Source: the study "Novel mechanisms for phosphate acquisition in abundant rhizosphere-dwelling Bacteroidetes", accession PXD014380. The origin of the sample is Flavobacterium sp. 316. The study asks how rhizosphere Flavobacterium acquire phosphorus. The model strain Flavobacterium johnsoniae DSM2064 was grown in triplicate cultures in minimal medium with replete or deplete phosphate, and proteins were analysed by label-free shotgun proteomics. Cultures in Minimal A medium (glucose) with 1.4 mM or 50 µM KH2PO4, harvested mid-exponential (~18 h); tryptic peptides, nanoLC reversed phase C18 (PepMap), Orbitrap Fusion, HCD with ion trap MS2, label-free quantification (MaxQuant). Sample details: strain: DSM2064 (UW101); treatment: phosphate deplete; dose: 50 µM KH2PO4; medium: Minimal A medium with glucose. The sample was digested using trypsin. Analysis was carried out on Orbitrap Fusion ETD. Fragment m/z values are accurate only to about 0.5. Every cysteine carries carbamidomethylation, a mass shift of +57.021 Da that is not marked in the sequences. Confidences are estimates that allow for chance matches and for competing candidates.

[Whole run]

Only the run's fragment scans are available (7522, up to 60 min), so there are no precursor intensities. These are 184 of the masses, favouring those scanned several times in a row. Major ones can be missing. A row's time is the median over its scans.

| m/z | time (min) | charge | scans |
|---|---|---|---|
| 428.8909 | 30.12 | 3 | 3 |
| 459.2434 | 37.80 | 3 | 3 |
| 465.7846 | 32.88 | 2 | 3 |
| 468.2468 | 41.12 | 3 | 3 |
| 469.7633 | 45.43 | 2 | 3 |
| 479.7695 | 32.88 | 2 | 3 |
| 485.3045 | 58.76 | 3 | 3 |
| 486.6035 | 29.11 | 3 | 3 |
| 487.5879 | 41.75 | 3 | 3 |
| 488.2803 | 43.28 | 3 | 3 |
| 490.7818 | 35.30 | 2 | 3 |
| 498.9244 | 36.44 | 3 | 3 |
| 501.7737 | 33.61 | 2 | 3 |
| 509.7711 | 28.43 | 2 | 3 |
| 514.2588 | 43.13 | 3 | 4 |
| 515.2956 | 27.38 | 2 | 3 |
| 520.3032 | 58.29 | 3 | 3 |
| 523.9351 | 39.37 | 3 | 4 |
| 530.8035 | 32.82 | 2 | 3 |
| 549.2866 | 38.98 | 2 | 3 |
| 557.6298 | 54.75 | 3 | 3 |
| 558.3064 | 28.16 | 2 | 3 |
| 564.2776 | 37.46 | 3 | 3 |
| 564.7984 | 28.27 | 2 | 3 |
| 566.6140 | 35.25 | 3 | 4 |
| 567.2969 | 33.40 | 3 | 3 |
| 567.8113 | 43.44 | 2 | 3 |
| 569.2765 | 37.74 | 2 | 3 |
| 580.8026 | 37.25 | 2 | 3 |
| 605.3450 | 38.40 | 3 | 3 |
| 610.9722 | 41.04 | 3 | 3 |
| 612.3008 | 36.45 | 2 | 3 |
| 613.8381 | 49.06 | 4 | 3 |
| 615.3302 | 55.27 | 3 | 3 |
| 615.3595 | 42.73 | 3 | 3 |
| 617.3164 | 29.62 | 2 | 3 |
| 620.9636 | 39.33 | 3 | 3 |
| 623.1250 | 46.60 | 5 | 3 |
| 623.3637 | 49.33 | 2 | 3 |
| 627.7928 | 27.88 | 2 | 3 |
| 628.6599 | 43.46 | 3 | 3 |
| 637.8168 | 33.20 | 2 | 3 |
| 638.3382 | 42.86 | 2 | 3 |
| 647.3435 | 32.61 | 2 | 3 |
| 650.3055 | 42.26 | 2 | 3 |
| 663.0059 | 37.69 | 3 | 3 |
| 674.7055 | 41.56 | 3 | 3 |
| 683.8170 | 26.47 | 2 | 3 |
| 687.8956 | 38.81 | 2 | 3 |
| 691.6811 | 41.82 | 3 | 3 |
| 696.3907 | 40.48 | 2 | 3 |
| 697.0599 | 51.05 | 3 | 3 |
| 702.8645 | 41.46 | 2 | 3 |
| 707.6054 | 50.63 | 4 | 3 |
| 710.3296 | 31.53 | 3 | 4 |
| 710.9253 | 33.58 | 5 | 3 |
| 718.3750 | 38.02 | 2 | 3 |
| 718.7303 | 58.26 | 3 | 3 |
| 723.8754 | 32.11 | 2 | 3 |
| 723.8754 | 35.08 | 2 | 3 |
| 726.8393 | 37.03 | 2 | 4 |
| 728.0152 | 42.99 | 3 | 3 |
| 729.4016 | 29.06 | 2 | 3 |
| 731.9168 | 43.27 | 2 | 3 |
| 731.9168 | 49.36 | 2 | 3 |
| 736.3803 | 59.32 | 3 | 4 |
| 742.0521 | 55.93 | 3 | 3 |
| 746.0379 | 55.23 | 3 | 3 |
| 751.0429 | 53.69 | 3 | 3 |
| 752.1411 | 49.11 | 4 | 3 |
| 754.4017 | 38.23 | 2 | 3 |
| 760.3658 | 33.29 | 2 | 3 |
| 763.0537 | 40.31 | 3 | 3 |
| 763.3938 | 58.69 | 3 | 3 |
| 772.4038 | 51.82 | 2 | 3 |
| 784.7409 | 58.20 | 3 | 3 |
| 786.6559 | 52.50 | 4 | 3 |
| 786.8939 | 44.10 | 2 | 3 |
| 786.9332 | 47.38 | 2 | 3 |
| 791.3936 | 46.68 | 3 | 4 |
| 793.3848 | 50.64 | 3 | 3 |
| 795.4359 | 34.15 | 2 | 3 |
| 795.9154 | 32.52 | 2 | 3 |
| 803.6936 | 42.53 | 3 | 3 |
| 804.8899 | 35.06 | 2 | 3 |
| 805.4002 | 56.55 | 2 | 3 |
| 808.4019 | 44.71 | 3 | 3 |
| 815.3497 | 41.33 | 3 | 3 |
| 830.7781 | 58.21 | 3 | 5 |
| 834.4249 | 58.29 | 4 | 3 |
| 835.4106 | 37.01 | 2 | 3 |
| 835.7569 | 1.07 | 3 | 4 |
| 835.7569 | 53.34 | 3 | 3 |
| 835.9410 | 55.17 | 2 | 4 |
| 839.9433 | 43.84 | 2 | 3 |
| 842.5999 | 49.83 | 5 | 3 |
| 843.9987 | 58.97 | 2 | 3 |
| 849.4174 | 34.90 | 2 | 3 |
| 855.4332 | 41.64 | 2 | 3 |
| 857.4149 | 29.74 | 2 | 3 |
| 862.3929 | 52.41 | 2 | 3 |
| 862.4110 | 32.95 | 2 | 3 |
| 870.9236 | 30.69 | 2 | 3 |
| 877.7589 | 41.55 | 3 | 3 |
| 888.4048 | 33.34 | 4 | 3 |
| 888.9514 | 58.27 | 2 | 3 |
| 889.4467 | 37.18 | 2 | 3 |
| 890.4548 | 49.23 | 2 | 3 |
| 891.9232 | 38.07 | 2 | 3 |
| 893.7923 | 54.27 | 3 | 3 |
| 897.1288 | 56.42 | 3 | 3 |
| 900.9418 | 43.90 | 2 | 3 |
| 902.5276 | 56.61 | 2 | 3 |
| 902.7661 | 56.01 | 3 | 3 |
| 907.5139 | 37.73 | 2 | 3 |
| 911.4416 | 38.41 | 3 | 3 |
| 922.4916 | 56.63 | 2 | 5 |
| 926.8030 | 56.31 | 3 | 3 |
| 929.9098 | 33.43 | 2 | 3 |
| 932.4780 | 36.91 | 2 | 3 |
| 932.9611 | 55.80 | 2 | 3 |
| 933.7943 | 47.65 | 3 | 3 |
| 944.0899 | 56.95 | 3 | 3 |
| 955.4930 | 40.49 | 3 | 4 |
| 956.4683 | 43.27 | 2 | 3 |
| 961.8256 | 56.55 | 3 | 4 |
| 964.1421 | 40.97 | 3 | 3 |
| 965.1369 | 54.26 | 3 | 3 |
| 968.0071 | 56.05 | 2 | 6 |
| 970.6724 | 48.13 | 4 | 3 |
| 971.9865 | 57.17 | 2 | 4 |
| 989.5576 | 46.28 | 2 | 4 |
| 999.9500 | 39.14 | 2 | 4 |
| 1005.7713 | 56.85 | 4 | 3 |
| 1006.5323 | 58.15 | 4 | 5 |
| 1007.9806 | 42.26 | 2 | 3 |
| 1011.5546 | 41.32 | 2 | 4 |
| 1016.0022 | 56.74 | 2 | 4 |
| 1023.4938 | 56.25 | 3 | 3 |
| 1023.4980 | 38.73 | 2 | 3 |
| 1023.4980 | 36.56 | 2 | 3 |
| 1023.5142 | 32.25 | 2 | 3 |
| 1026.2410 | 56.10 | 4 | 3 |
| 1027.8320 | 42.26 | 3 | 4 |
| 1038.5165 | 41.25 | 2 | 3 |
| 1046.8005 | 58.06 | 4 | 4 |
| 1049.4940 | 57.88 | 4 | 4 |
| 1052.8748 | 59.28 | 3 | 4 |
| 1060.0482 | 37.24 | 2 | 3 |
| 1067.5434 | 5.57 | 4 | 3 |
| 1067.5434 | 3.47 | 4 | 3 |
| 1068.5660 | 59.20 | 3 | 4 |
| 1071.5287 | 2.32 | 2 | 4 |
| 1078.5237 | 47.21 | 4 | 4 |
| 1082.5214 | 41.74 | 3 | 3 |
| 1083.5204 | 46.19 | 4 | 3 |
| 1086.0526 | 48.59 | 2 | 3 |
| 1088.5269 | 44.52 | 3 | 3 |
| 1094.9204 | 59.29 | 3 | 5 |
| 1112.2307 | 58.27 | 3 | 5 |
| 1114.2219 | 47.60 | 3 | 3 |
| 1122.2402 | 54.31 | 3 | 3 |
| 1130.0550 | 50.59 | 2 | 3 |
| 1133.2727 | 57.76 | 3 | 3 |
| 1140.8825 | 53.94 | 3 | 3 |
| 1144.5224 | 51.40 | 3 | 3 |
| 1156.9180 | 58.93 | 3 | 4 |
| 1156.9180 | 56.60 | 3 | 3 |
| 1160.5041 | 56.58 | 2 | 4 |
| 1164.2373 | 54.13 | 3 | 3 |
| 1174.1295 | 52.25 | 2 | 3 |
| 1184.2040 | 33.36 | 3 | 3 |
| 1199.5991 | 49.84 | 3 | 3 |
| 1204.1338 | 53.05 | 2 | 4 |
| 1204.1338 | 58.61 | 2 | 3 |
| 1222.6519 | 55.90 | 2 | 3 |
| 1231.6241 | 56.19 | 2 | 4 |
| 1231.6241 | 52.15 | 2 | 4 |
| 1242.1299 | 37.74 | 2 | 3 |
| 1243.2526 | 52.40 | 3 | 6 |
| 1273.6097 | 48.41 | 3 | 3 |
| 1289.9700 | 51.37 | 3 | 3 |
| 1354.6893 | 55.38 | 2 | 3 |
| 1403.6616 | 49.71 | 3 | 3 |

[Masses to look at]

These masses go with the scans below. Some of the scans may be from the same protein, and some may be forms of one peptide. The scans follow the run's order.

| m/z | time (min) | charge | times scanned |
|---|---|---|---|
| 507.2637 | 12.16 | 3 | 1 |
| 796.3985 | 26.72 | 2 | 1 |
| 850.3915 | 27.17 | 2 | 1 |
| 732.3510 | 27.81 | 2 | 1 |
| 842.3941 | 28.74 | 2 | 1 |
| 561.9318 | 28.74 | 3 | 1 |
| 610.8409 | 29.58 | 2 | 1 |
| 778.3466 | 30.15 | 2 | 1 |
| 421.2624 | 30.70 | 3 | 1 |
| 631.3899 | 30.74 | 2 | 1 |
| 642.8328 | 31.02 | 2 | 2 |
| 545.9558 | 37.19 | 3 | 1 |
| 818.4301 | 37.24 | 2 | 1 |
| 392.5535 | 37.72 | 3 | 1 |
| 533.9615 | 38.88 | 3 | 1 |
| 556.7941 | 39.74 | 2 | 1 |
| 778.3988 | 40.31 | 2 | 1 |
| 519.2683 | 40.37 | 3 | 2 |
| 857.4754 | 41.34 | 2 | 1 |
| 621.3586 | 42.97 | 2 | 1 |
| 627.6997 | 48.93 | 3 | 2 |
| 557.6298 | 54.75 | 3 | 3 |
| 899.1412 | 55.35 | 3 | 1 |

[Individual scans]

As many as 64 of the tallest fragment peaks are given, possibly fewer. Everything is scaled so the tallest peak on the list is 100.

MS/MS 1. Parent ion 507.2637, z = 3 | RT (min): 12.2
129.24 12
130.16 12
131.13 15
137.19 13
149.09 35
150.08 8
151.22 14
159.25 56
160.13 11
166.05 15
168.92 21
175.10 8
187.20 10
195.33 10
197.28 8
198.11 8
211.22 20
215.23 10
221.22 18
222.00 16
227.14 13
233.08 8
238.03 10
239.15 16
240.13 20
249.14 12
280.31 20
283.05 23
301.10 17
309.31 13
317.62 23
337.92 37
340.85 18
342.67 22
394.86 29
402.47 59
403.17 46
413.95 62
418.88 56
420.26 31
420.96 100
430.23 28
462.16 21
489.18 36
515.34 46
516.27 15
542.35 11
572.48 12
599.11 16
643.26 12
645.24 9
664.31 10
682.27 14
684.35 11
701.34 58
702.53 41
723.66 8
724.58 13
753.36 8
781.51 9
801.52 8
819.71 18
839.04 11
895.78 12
What each peak is: no ion series assigned
Match: no reliable match

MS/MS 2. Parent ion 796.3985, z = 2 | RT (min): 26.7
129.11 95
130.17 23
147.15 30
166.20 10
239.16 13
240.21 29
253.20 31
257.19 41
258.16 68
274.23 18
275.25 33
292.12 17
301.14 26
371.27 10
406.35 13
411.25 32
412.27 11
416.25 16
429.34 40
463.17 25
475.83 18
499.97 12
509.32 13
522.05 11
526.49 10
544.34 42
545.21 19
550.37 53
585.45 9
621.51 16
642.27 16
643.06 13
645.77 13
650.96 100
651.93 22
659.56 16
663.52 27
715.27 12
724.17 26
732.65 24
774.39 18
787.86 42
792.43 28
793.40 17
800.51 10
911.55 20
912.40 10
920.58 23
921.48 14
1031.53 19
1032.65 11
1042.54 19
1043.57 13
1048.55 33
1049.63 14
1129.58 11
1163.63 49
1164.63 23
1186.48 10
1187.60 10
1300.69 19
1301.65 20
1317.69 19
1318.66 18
What each peak is:
- 650.96: y11²⁺
- 129.11: y1-H2O
- 550.37: y5
- 1163.63: y10
- 787.86: p-H2O²⁺
- 544.34: b4
- 257.19: y2-H2O
- 429.34: b3
- 275.25: y2
- 1048.55: y9
- 411.25: b3-H2O
- 147.15: y1
- 792.43: y7
- 663.52: y6
- 463.17: y4
- 732.65: y12²⁺
- 920.58: y8
- 1164.63: y10 isotope
- 911.55: b7-H2O
- 1301.65: y11 isotope
- 1300.69: y11
- 1317.69: b11
- 545.21: b4 isotope
- 1042.54: b8
- 1318.66: b11 isotope
- 274.23: b2-H2O
- 793.40: y7 isotope
- 292.12: b2
- 659.56: b11²⁺
- 921.48: y8 isotope
- 1049.63: y9 isotope
- 1043.57: b8 isotope
- 406.35: y3
- 1129.58: b9
- 912.40: b7-H2O isotope
- 800.51: b6
Match: KYHDQKELSGMQK
Confidence in the match: 99%
Not ruled out: -
Protein: Uncharacterized protein (BB050_01623, A0A1G5C2L7, Flavobacterium anhuiense)

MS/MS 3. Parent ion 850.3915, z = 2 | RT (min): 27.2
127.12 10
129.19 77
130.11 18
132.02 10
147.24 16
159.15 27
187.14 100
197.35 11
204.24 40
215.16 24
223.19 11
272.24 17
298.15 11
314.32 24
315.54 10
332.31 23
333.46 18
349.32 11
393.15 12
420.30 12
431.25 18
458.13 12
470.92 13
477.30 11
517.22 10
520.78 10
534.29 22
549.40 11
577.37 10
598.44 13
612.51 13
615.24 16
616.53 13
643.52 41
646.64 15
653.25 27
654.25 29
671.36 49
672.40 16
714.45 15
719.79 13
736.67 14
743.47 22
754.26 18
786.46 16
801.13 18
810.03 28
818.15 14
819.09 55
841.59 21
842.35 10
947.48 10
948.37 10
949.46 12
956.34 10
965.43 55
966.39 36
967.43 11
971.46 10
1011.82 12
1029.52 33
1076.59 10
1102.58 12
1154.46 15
What each peak is:
- 129.19: y1-H2O
- 671.36: y6 or b6
- 1029.52: y9
- 654.25: b6-NH3 or y6-NH3
- 159.15: immonium W
- 534.29: y5 or b5
- 841.59: p-H2O²⁺
- 147.24: y1
- 786.46: y14²⁺
- 612.51: b11²⁺
- 420.30: y3
- 477.30: y4
- 517.22: b5-NH3 or y5-NH3
Match: KGFNSHPM(+15.99)NHGGSWK
Confidence in the match: 90%
Not ruled out: KGFNSHPMNH(+15.99)GGSWK (confidence 5%)
The peaks do not settle the modification site.
Protein: UPF0173 metal-dependent hydrolase SAMN02927916_1956 (SAMN02927916_1956, A0ABY0LMW0, Flavobacterium anhuiense)

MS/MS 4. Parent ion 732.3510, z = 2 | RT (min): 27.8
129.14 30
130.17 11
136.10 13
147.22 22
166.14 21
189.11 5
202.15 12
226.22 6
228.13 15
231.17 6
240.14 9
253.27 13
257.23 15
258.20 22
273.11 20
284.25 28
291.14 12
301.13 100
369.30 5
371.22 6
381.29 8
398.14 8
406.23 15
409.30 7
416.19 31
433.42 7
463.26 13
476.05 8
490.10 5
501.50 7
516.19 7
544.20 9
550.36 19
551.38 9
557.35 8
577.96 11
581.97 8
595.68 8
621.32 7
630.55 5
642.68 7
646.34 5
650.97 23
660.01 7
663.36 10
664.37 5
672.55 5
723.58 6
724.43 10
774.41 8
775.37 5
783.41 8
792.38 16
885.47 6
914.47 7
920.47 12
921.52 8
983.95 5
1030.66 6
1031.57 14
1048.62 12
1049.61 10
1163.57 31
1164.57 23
Compared with scan 2, this peptide measures about 128.10 Da lighter. Recurring here: scan 2's y4, y5, y6, y7, y8, y9, y10 and y11²⁺. Moved by the same mass: that scan's b3 to 301.13 (b2 here), b4 to 416.19 (b3 here), b8 to 914.47 (b7 here).
What each peak is:
- 301.13: b2
- 416.19: b3
- 1163.57: y10
- 129.14: y1-H2O
- 650.97: y11²⁺
- 1164.57: y10 isotope
- 258.20: y2-NH3
- 147.22: y1
- 273.11: a2
- 550.36: y5
- 792.38: y7
- 257.23: y2-H2O
- 406.23: y3
- 1031.57: y9-NH3
- 463.26: y4
- 1048.62: y9
- 920.47: y8
- 1049.61: y9 isotope
- 663.36: y6
- 544.20: b4
- 551.38: y5 isotope
- 921.52: y8 isotope
- 783.41: b6-H2O
- 398.14: b3-H2O
- 774.41: y7-H2O
- 516.19: a4
- 914.47: b7
- 723.58: p-H2O²⁺
- 646.34: y6-NH3
- 664.37: y6 isotope
Match: YHDQKELSGMQK
Confidence in the match: 99%
Not ruled out: -
Protein: Uncharacterized protein (BB050_01623, A0A1G5C2L7, Flavobacterium anhuiense)

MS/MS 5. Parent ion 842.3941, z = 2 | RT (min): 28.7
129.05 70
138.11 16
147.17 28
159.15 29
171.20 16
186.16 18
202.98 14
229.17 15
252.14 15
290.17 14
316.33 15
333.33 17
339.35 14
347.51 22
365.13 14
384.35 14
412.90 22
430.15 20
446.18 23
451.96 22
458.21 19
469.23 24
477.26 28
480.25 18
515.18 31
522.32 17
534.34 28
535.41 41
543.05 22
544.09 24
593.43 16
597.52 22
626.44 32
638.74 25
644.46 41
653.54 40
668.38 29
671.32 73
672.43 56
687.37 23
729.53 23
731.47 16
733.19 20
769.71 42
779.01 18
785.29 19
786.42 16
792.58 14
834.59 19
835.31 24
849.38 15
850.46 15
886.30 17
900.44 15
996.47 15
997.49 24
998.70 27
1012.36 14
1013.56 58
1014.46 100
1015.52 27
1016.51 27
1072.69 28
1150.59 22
Against scan 3, this peptide measures about 15.99 Da lighter. The peaks in common include that scan's y1 and y4. Shifted by that mass: scan 3's y9 to 1013.56.
What each peak is:
- 671.32: y6 or b6
- 1013.56: y9
- 769.71: b14²⁺ or y14-H2O²⁺
- 159.15: immonium W
- 147.17: y1
- 477.26: y4
- 534.34: y5 or b5
- 1150.59: y10 or b10
- 785.29: y7
- 186.16: b2
- 333.33: y2 or b3
- 996.47: b9-NH3 or y9-NH3
Match: KGFNSHPMNHGGSWK
Confidence in the match: 99%
Not ruled out: -
Protein: UPF0173 metal-dependent hydrolase SAMN02927916_1956 (SAMN02927916_1956, A0ABY0LMW0, Flavobacterium anhuiense)

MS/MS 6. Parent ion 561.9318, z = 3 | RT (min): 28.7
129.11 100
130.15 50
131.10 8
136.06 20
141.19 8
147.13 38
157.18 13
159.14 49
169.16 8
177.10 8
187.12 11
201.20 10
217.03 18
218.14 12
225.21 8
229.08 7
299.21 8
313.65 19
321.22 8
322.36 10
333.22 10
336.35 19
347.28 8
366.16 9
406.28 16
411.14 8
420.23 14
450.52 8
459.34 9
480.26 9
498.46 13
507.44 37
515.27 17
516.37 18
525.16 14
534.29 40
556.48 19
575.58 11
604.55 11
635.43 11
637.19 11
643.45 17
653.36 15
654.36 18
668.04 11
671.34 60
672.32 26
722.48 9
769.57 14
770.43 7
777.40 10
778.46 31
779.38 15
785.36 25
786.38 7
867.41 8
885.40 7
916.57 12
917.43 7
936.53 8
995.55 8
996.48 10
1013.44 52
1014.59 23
Relative to scan 3, the neutral mass is about 15.99 Da lighter. The peaks in common include that scan's y1 and y3. Shifted by that mass, divided by the ion's charge: that scan's b11²⁺ to 604.55, y14²⁺ to 778.46.
What each peak is:
- 129.11: y1-H2O
- 671.34: y6 or b6
- 1013.44: y9 or b9
- 159.14: immonium W
- 534.29: y5 or b5
- 147.13: y1
- 507.44: y9²⁺ or b9²⁺
- 778.46: y14²⁺
- 785.36: y7
- 336.35: b6²⁺ or y6²⁺
- 516.37: b5-H2O or y5-H2O
- 654.36: b6-NH3 or y6-NH3
- 653.36: b6-H2O or y6-H2O
- 420.23: y3
- 769.57: b14²⁺ or y14-H2O²⁺
- 498.46: b9-H2O²⁺ or y9-H2O²⁺
- 916.57: y8
- 604.55: b11²⁺
- 333.22: y2 or b3
- 996.48: y9-NH3 or b9-NH3
- 169.16: b2-NH3
- 786.38: y7 isotope
- 917.43: y8 isotope
Match: KGFNSHPMNHGGSWK
Confidence in the match: 99%
Not ruled out: -
Protein: UPF0173 metal-dependent hydrolase SAMN02927916_1956 (SAMN02927916_1956, A0ABY0LMW0, Flavobacterium anhuiense)

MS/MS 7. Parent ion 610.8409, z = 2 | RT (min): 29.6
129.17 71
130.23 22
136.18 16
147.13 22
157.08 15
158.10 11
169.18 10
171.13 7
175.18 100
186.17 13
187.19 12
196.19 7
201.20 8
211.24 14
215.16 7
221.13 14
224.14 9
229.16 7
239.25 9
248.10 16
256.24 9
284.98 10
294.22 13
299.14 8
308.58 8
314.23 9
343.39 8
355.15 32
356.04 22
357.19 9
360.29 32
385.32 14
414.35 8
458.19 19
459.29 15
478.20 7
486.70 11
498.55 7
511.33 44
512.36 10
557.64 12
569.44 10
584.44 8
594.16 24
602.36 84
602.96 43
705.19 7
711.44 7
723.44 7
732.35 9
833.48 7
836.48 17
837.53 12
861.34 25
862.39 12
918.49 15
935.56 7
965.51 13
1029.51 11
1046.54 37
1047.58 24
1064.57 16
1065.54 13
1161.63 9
What each peak is:
- 175.18: y1
- 129.17: a1
- 1046.54: b9
- 360.29: y3
- 861.34: b7
- 836.48: y7
- 136.18: immonium Y
- 1064.57: y9
- 157.08: y1-H2O
- 918.49: b8
- 385.32: b3
- 965.51: y8
- 1065.54: y9 isotope
- 862.39: b7 isotope
- 1029.51: b9-NH3
- 569.44: b5
- 256.24: b2
- 732.35: b6
- 239.25: b2-NH3
- 723.44: y6
- 833.48: a7
Match: RVELAYEGKR
Confidence in the match: 99%
Not ruled out: -
Protein: SusD family protein (BB050_03336, A0AAC9D2K0, Flavobacterium anhuiense)

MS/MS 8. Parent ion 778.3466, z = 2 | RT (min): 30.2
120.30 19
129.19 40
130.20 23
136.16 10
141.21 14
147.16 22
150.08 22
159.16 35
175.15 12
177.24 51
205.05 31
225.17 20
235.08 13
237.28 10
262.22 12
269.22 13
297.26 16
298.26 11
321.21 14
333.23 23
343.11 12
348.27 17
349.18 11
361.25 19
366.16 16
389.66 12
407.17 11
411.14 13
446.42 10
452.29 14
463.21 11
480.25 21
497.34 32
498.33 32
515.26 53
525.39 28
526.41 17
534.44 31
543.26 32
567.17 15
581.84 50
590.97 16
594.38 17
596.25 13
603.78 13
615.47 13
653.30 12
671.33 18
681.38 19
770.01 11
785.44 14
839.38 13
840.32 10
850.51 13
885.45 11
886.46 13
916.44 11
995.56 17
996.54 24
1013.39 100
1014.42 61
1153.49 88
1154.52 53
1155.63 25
Relative to scan 6, this peptide measures about 128.09 Da lighter. Recurring here: that scan's y1, y7 and y8.
What each peak is:
- 1013.39: y9
- 1014.42: y9 isotope
- 515.26: a5
- 177.24: a2
- 129.19: y1-H2O
- 159.16: immonium W
- 543.26: b5
- 534.44: y5
- 205.05: b2
- 333.23: y2
- 147.16: y1
- 671.33: y6
- 785.44: y7
- 653.30: y6-H2O
- 885.45: b8
- 916.44: y8
Match: GFNSHPMNHGGSWK
Confidence in the match: 99%
Not ruled out: -
Protein: UPF0173 metal-dependent hydrolase SAMN02927916_1956 (SAMN02927916_1956, A0ABY0LMW0, Flavobacterium anhuiense)

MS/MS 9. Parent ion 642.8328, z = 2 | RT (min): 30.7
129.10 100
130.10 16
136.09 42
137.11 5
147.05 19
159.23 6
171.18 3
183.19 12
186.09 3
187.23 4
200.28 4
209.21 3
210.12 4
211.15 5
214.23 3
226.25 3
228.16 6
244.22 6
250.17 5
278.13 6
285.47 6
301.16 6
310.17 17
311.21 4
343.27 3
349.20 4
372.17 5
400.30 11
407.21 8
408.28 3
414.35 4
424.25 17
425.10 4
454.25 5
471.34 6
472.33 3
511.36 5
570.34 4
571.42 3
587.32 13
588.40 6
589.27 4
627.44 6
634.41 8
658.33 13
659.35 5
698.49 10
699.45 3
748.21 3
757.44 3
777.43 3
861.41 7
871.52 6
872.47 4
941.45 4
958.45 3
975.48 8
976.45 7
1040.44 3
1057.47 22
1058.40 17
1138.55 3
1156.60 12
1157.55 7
What each peak is:
- 129.10: y1-H2O
- 136.09: immonium Y
- 1057.47: y9
- 147.05: y1
- 1058.40: y9 isotope
- 424.25: y3
- 310.17: y2
- 658.33: y5
- 587.32: y4
- 1156.60: y10
- 698.49: b7
- 975.48: b9
- 407.21: y3-NH3
- 861.41: b8
- 1157.55: y10 isotope
- 627.44: b6
- 228.16: b2
- 588.40: y4 isotope
- 871.52: y7
- 211.15: b2-NH3
- 659.35: y5 isotope
- 210.12: b2-H2O
- 200.28: a2
- 872.47: y7 isotope
- 425.10: y3 isotope
- 414.35: b4
- 757.44: y6
- 699.45: b7 isotope
- 1040.44: y9-NH3
- 958.45: b9-NH3
- 408.28: y3-NH3 isotope
Match: KVGENVAYNYK
Confidence in the match: 99%
Not ruled out: -
Protein: Cysteine-rich secretory protein family protein (SAMN02927916_2546, A0ABY0LSF8, Flavobacterium anhuiense)

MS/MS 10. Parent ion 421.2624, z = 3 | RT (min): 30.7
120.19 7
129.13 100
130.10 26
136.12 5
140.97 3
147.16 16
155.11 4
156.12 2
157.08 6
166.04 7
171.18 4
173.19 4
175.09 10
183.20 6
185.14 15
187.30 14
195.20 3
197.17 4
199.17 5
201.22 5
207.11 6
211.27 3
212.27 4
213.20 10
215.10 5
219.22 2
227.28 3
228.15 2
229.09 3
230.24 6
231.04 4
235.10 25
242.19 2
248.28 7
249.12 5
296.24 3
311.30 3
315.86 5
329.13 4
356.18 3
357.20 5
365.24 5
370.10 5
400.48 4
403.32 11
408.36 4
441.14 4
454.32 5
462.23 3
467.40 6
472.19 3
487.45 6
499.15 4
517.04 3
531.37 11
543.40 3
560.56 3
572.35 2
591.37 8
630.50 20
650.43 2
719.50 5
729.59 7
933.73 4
What each peak is:
- 129.13: y1-H2O
- 147.16: y1
- 213.20: b2-NH3
- 591.37: y5
- 248.28: y2
- 467.40: y8²⁺
- 719.50: y6
- 933.73: y8
- 329.13: b3
- 517.04: y9²⁺
- 462.23: y4
- 296.24: y5²⁺
- 311.30: b3-H2O
- 543.40: b5
Match: TKVTIKETLTK
Confidence in the match: 99%
Not ruled out: -
Protein: Lipoprotein (NU08_3692, A0A444VUN1, Flavobacterium anhuiense)

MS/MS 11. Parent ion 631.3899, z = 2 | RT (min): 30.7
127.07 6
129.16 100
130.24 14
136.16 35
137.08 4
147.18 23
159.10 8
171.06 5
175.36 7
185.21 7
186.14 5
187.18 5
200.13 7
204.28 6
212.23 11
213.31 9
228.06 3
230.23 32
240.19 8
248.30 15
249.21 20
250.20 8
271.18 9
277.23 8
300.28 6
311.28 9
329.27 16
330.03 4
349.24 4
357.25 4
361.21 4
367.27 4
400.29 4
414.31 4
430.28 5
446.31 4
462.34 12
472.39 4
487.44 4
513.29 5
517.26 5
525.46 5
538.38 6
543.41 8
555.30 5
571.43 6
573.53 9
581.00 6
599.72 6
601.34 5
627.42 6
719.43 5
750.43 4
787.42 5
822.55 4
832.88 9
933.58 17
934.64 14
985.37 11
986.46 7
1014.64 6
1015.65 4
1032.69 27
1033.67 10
The same neutral mass as scan 10, in a different charge state and at about the same time. Shared peaks include scan 10's b3, b5, y1, y2, y4, y6 and y8.
What each peak is:
- 129.16: y1-H2O
- 230.23: b2
- 1032.69: y9
- 147.18: y1
- 933.58: y8
- 329.27: b3
- 248.30: y2
- 462.34: y4
- 212.23: b2-H2O
- 1033.67: y9 isotope
- 311.28: b3-H2O
- 543.41: b5
- 581.00: y10²⁺
- 525.46: b5-H2O
- 719.43: y6
- 430.28: b4
- 361.21: y3
Match: TKVTIKETLTK
Confidence in the match: 99%
Not ruled out: -
Protein: Lipoprotein (NU08_3692, A0A444VUN1, Flavobacterium anhuiense)

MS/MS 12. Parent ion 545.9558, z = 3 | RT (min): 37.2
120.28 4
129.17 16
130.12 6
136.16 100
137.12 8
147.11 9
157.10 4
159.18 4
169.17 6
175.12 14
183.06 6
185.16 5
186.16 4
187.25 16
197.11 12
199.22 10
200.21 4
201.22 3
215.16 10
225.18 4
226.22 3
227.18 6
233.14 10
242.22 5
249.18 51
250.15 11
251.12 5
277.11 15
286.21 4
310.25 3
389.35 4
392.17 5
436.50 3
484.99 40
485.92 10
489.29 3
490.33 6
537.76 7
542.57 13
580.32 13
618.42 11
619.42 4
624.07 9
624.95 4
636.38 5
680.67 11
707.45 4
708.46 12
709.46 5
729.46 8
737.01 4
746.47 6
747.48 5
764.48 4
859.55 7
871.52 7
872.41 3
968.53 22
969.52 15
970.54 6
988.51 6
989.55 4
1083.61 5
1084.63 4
What each peak is:
- 136.16: immonium Y
- 249.18: a2
- 484.99: y7²⁺
- 968.53: y7
- 277.11: b2
- 969.52: y7 isotope
- 175.12: y1
- 542.57: y8²⁺
- 580.32: y4
- 708.46: y5
- 680.67: y10²⁺
- 624.07: y9²⁺
- 871.52: y6
- 709.46: y5 isotope
- 1083.61: y8
- 286.21: y2-NH3
- 157.10: y1-H2O
- 737.01: y11²⁺
- 872.41: y6 isotope
Match: YLIYDPYKNYKR
Confidence in the match: 99%
Not ruled out: -
Protein: MetA-pathway of phenol degradation (SAMN02927916_1496, A0ABY0LIK9, Flavobacterium anhuiense)

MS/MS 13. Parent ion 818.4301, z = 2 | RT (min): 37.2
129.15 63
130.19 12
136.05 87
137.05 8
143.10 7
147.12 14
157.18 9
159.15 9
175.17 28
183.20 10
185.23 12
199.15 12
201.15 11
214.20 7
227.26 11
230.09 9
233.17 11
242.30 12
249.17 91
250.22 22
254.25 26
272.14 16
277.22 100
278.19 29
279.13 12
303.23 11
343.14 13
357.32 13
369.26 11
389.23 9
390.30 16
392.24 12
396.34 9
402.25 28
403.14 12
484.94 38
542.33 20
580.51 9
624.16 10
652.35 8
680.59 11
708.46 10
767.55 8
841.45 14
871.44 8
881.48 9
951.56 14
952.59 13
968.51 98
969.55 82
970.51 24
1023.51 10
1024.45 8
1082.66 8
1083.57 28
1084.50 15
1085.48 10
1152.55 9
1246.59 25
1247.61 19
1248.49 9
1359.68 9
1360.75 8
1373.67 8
The same neutral mass as scan 12, at another charge and at about the same time. The peaks in common include scan 12's y1, y5, y6, y7, y7²⁺, y8, y8²⁺ and y10²⁺.
What each peak is:
- 277.22: b2
- 968.51: y7
- 249.17: a2
- 484.94: y7²⁺
- 175.17: y1
- 1083.57: y8
- 1246.59: y9
- 542.33: y8²⁺
- 1247.61: y9 isotope
- 390.30: b3
- 1084.50: y8 isotope
- 951.56: y7-NH3
- 303.23: y2
- 680.59: y10²⁺
- 708.46: y5
- 1152.55: b9-H2O
- 1359.68: y10
- 157.18: y1-H2O
- 871.44: y6
- 1360.75: y10 isotope
Match: YLIYDPYKNYKR
Confidence in the match: 99%
Not ruled out: -
Protein: MetA-pathway of phenol degradation (SAMN02927916_1496, A0ABY0LIK9, Flavobacterium anhuiense)

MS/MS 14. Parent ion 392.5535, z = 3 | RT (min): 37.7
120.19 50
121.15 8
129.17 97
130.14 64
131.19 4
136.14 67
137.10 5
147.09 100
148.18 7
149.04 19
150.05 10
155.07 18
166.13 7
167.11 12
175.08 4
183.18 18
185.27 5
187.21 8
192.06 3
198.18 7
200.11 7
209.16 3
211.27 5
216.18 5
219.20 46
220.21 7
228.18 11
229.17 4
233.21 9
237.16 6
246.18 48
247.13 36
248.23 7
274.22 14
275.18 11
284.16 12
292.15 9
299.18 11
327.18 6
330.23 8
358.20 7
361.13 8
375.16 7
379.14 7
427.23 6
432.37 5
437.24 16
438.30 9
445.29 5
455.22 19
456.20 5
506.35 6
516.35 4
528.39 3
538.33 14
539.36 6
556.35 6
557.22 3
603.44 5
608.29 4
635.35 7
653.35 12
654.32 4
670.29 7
What each peak is:
- 147.09: y1
- 129.17: y1-H2O
- 136.14: immonium Y
- 120.19: immonium F
- 246.18: y2
- 455.22: b3
- 437.24: b3-H2O
- 538.33: b4-H2O
- 274.22: b2-H2O
- 228.18: y2-H2O or b3²⁺
- 292.15: b2
- 361.13: y6²⁺
- 670.29: b5
- 539.36: b4-H2O isotope
- 427.23: a3
- 506.35: y4
- 556.35: b4
- 456.20: b3 isotope
Match: KYYTNIFVK
Confidence in the match: 99%
Not ruled out: -
Protein: Cysteine-rich secretory protein family protein (SAMN02927916_2546, A0ABY0LSF8, Flavobacterium anhuiense)

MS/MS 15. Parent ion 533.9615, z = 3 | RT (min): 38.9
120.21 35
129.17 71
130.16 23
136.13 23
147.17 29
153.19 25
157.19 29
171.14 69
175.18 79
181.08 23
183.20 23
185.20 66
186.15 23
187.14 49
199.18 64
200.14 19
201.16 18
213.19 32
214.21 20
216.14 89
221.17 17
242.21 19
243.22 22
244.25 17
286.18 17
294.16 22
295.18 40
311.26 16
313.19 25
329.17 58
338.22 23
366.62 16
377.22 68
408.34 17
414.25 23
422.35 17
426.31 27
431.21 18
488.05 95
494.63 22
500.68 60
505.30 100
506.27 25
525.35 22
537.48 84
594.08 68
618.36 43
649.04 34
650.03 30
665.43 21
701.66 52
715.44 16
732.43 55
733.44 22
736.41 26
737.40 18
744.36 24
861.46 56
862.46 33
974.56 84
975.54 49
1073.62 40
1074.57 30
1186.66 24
What each peak is:
- 505.30: y4
- 488.05: y8²⁺
- 974.56: y8
- 537.48: y9²⁺
- 175.18: y1
- 171.14: a2
- 594.08: y10²⁺
- 377.22: y3
- 199.18: b2
- 500.68: y13³⁺
- 861.46: y7
- 732.43: y6
- 701.66: y12²⁺
- 975.54: y8 isotope
- 618.36: y5
- 1073.62: y9
- 862.46: y7 isotope
- 1074.57: y9 isotope
- 157.19: y1-H2O
- 506.27: y4 isotope
- 1186.66: y10
- 414.25: b4
- 181.08: b2-H2O
- 733.44: y6 isotope
- 431.21: y7²⁺
- 286.18: b3
- 422.35: y7-H2O²⁺
- 715.44: y6-NH3
Match: TPSQLVLENIKSDR
Confidence in the match: 99%
Not ruled out: -
Protein: Intradiol ring-cleavage dioxygenase (NU08_4037, A0A444VTF9, Flavobacterium anhuiense)

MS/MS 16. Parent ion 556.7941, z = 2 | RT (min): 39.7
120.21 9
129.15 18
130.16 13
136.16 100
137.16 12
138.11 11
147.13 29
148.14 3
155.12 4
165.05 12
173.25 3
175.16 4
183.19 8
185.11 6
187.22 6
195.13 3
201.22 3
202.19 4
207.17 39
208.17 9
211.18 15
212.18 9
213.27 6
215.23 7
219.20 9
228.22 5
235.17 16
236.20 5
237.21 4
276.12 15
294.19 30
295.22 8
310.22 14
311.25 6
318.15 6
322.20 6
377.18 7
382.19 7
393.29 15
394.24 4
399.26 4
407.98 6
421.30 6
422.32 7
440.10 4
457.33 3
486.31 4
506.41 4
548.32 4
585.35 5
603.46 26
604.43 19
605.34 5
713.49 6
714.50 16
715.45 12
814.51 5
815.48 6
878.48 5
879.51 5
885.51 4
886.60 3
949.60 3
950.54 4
What each peak is:
- 207.17: a2
- 294.19: y2
- 147.13: y1
- 603.46: y5
- 129.15: y1-H2O
- 235.17: b2
- 714.50: y6-NH3
- 393.29: y3
- 276.12: y2-H2O
- 120.21: immonium F
- 382.19: b3
- 713.49: y6-H2O
- 878.48: y7
- 506.41: y4
- 394.24: y3 isotope
- 949.60: y8
Match: YAM(+15.99)QPLVFK
Confidence in the match: 99%
Not ruled out: -
Protein: C-terminal processing protease CtpA/Prc, contains a PDZ domain (prc_3, A0AAC9D0W5, Flavobacterium anhuiense)

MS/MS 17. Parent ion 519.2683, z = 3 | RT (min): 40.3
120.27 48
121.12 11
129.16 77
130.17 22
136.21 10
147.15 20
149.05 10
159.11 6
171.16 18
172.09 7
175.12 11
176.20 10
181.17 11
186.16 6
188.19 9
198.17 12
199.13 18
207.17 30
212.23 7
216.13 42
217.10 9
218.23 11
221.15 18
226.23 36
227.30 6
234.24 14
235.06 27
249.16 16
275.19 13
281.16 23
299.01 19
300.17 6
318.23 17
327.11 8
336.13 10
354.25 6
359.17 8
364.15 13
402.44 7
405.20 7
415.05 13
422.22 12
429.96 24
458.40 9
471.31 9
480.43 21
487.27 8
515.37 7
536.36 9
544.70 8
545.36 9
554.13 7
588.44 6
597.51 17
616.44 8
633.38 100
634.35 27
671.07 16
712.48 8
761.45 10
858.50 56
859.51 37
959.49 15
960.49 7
What each peak is:
- 633.38: y6
- 129.16: y1-H2O
- 858.50: y8
- 120.27: immonium F
- 216.13: b2
- 859.51: y8 isotope
- 634.35: y6 isotope
- 429.96: y8²⁺
- 480.43: y9²⁺
- 147.15: y1
- 199.13: b2-NH3
- 597.51: y11²⁺
- 671.07: y12²⁺
- 959.49: y9
- 275.19: y3
- 422.22: y4
- 198.17: b2-H2O
- 218.23: y2
- 761.45: y7
- 536.36: y5
- 188.19: a2
- 960.49: y9 isotope
- 405.20: y4-NH3
- 554.13: y10²⁺
- 588.44: y11-H2O²⁺
Match: TNFSFTPKPNFGAK
Confidence in the match: 99%
Not ruled out: -
Protein: DUF1343 domain-containing protein (BB050_02769, A0AAC9D154, Flavobacterium anhuiense)

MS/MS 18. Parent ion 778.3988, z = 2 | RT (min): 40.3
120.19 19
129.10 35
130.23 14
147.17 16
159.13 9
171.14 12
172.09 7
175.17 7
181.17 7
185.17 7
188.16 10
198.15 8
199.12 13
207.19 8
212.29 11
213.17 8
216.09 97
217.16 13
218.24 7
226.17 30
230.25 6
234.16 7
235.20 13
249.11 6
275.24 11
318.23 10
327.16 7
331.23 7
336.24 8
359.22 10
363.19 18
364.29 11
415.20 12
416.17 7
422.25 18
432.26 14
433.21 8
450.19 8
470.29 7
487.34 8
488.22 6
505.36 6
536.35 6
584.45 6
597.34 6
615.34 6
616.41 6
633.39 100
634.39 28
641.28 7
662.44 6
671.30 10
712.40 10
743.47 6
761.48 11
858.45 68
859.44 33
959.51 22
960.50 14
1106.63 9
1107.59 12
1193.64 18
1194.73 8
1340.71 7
The same neutral mass as scan 17, at another charge and at about the same time. Shared peaks include that scan's y1, y3, y4, y5, y6, y7, y8 and y9.
What each peak is:
- 633.39: y6
- 216.09: b2
- 858.45: y8
- 129.10: y1-H2O
- 859.44: y8 isotope
- 634.39: y6 isotope
- 959.51: y9
- 120.19: immonium F
- 363.19: b3
- 1193.64: y11
- 422.25: y4
- 147.17: y1
- 432.26: b4-H2O
- 960.50: y9 isotope
- 199.12: b2-NH3
- 275.24: y3
- 761.48: y7
- 188.16: a2
- 1106.63: y10
- 450.19: b4
- 198.15: b2-H2O
- 1194.73: y11 isotope
- 1340.71: y12
- 536.35: y5
- 615.34: y6-H2O
- 743.47: y7-H2O
Match: TNFSFTPKPNFGAK
Confidence in the match: 99%
Not ruled out: -
Protein: DUF1343 domain-containing protein (BB050_02769, A0AAC9D154, Flavobacterium anhuiense)

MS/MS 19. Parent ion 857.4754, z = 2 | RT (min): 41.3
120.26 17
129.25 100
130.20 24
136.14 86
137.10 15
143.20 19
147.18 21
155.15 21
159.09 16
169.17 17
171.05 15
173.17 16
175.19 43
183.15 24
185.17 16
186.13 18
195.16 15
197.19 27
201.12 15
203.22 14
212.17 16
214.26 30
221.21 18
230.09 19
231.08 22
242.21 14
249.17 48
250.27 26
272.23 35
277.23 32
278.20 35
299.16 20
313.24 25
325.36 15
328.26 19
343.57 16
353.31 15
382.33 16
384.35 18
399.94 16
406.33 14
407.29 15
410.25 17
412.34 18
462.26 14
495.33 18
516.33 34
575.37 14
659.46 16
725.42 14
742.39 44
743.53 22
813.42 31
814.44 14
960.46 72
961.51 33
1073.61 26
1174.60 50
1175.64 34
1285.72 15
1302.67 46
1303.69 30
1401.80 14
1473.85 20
What each peak is:
- 960.46: y8
- 1174.60: y10
- 1302.67: y11
- 742.39: y6
- 175.19: y1
- 516.33: y4
- 1175.64: y10 isotope
- 961.51: y8 isotope
- 813.42: y7
- 1303.69: y11 isotope
- 214.26: a2
- 1073.61: y9
- 313.24: b3
- 743.53: y6 isotope
- 384.35: a4
- 412.34: b4
- 407.29: y7²⁺
- 1285.72: y11-NH3
- 725.42: y6-NH3
- 242.21: b2
- 814.44: y7 isotope
- 1401.80: y12
Match: KIAVQTIFAPEHGFR
Confidence in the match: 99%
Not ruled out: -
Protein: DUF1343 domain-containing protein (BB050_02769, A0AAC9D154, Flavobacterium anhuiense)

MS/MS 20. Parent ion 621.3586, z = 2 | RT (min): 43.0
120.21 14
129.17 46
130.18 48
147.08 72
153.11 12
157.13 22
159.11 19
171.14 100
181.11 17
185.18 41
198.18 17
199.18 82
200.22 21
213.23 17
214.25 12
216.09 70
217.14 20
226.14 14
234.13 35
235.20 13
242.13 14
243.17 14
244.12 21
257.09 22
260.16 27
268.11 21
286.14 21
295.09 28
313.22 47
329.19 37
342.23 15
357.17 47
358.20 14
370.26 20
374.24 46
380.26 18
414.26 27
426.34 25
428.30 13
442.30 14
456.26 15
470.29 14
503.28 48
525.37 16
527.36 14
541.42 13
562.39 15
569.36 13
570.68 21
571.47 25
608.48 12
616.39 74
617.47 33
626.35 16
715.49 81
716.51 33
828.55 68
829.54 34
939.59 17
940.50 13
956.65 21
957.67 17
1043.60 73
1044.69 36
Relative to scan 15, the neutral mass is about 358.16 Da lighter. The peaks in common include scan 15's b2, b3 and b4. Moved by the same mass: that scan's y4 to 147.08 (y1 here), y5 to 260.16 (y2 here), y6 to 374.24 (y3 here), y7 to 503.28 (y4 here), y8 to 616.39 (y5 here).
What each peak is:
- 171.14: a2
- 199.18: b2
- 715.49: y6
- 616.39: y5
- 1043.60: y9
- 147.08: y1
- 828.55: y7
- 503.28: y4
- 129.17: y1-H2O
- 374.24: y3
- 1044.69: y9 isotope
- 829.54: y7 isotope
- 716.51: y6 isotope
- 617.47: y5 isotope
- 414.26: b4
- 260.16: y2
- 956.65: y8
- 268.11: b3-H2O
- 286.14: b3
- 181.11: b2-H2O
- 939.59: y8-NH3
- 626.35: b6
- 527.36: b5
- 243.17: y2-NH3
- 242.13: y2-H2O
- 940.50: y8-NH3 isotope
Match: TPSQLVLENIK
Confidence in the match: 99%
Not ruled out: -
Protein: Intradiol ring-cleavage dioxygenase (NU08_4037, A0A444VTF9, Flavobacterium anhuiense)

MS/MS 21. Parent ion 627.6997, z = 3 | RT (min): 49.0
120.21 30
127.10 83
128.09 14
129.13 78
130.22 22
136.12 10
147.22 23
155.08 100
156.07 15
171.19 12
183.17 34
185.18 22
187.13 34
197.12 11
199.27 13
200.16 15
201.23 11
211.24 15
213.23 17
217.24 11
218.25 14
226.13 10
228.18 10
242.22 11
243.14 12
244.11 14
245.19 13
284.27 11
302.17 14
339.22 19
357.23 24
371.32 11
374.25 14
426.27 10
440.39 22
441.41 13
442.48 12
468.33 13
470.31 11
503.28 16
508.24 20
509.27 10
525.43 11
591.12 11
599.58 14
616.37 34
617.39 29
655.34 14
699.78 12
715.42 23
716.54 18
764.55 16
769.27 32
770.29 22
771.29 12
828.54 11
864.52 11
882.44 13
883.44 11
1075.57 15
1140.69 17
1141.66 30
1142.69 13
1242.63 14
Against scan 20, this peptide measures about 639.37 Da heavier. Shared peaks include scan 20's y1, y3, y4, y5, y6 and y7.
What each peak is:
- 155.08: b2
- 127.10: a2
- 129.13: y1-H2O
- 616.37: y5
- 120.21: immonium F
- 357.23: y3-NH3
- 715.42: y6
- 147.22: y1
- 1140.69: y10
- 503.28: y4
- 374.25: y3
- 302.17: b3
- 243.14: y2-NH3
- 371.32: b7²⁺
- 828.54: y7
- 242.22: y2-H2O
Match: GPFPIKTPSQLVLENIK
Confidence in the match: 99%
Not ruled out: -
Protein: Intradiol ring-cleavage dioxygenase (NU08_4037, A0A444VTF9, Flavobacterium anhuiense)

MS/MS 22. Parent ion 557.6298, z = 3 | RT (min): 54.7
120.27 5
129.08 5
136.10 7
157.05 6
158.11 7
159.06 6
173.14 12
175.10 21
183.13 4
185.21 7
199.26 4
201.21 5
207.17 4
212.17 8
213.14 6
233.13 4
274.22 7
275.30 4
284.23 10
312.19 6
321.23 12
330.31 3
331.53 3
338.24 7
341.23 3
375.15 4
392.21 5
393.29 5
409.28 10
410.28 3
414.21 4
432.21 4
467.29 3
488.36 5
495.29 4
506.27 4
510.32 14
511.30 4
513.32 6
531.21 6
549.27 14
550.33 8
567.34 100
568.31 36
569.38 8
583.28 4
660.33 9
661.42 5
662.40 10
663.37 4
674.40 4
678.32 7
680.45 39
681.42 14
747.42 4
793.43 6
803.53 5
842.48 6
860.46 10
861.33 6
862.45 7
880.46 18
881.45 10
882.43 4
What each peak is: no ion series assigned
Match: not identified

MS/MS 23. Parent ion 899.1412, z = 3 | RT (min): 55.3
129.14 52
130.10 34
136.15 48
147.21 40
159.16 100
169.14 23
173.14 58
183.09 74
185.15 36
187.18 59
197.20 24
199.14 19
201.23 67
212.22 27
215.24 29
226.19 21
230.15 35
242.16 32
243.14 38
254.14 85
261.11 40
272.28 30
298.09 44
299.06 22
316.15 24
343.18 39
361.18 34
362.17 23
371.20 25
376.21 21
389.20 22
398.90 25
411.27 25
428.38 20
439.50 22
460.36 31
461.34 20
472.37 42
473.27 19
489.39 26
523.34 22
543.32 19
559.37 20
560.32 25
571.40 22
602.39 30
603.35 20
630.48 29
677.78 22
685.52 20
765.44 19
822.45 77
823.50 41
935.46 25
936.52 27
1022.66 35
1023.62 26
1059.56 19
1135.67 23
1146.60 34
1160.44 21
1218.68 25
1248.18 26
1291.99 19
What each peak is: no ion series assigned
Match: none found

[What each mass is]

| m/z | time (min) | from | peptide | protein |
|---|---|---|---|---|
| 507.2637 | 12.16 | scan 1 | unknown | - |
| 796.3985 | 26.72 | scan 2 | KYHDQKELSGMQK | Uncharacterized protein (A0A1G5C2L7) |
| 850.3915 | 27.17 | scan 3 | KGFNSHPM(+15.99)NHGGSWK (site uncertain) | UPF0173 metal-dependent hydrolase SAMN02927916_1956 (A0ABY0LMW0) |
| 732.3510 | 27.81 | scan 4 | YHDQKELSGMQK | Uncharacterized protein (A0A1G5C2L7) |
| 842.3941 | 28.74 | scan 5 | KGFNSHPMNHGGSWK | UPF0173 metal-dependent hydrolase SAMN02927916_1956 (A0ABY0LMW0) |
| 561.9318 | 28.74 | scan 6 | KGFNSHPMNHGGSWK | UPF0173 metal-dependent hydrolase SAMN02927916_1956 (A0ABY0LMW0) |
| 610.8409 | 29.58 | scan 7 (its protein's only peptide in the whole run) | RVELAYEGKR | SusD family protein (A0AAC9D2K0) (rests on one peptide) |
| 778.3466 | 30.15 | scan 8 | GFNSHPMNHGGSWK | UPF0173 metal-dependent hydrolase SAMN02927916_1956 (A0ABY0LMW0) |
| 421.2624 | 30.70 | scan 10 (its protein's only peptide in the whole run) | TKVTIKETLTK | Lipoprotein (A0A444VUN1) (rests on one peptide) |
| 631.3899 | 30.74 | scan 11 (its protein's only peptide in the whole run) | TKVTIKETLTK | Lipoprotein (A0A444VUN1) (rests on one peptide) |
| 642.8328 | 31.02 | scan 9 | KVGENVAYNYK | Cysteine-rich secretory protein family protein (A0ABY0LSF8) |
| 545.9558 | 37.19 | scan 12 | YLIYDPYKNYKR | MetA-pathway of phenol degradation (A0ABY0LIK9) |
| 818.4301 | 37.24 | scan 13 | YLIYDPYKNYKR | MetA-pathway of phenol degradation (A0ABY0LIK9) |
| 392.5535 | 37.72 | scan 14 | KYYTNIFVK | Cysteine-rich secretory protein family protein (A0ABY0LSF8) |
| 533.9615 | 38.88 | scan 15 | TPSQLVLENIKSDR | Intradiol ring-cleavage dioxygenase (A0A444VTF9) |
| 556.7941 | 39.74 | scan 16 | YAM(+15.99)QPLVFK | C-terminal processing protease CtpA/Prc, contains a PDZ domain (A0AAC9D0W5) |
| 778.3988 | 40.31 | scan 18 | TNFSFTPKPNFGAK | DUF1343 domain-containing protein (A0AAC9D154) |
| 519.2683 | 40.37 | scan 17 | TNFSFTPKPNFGAK | DUF1343 domain-containing protein (A0AAC9D154) |
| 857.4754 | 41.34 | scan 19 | KIAVQTIFAPEHGFR | DUF1343 domain-containing protein (A0AAC9D154) |
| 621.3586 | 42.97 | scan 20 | TPSQLVLENIK | Intradiol ring-cleavage dioxygenase (A0A444VTF9) |
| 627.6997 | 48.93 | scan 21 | GPFPIKTPSQLVLENIK | Intradiol ring-cleavage dioxygenase (A0A444VTF9) |
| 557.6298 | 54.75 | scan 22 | unknown | - |
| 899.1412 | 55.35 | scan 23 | unknown | - |

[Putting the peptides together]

- Scans 2 and 4: 2 peptides of Uncharacterized protein (BB050_01623, A0A1G5C2L7, Flavobacterium anhuiense). These scans cover residues 39-51 of its 150 residues.
- Scans 3, 5, 6 and 8: 2 peptides of UPF0173 metal-dependent hydrolase SAMN02927916_1956 (SAMN02927916_1956, A0ABY0LMW0, Flavobacterium anhuiense). These scans cover residues 82-96 of its 225 residues.
- Scans 9 and 14: 2 peptides of Cysteine-rich secretory protein family protein (SAMN02927916_2546, A0ABY0LSF8, Flavobacterium anhuiense). These scans cover residues 114-124 and 163-171 of its 172 residues.
- Scans 15, 20 and 21: 3 peptides of Intradiol ring-cleavage dioxygenase (NU08_4037, A0A444VTF9, Flavobacterium anhuiense). These scans cover residues 54-73 of its 236 residues.
- Scans 17, 18 and 19: 2 peptides of DUF1343 domain-containing protein (BB050_02769, A0AAC9D154, Flavobacterium anhuiense). These scans cover residues 84-98 and 297-310 of its 400 residues.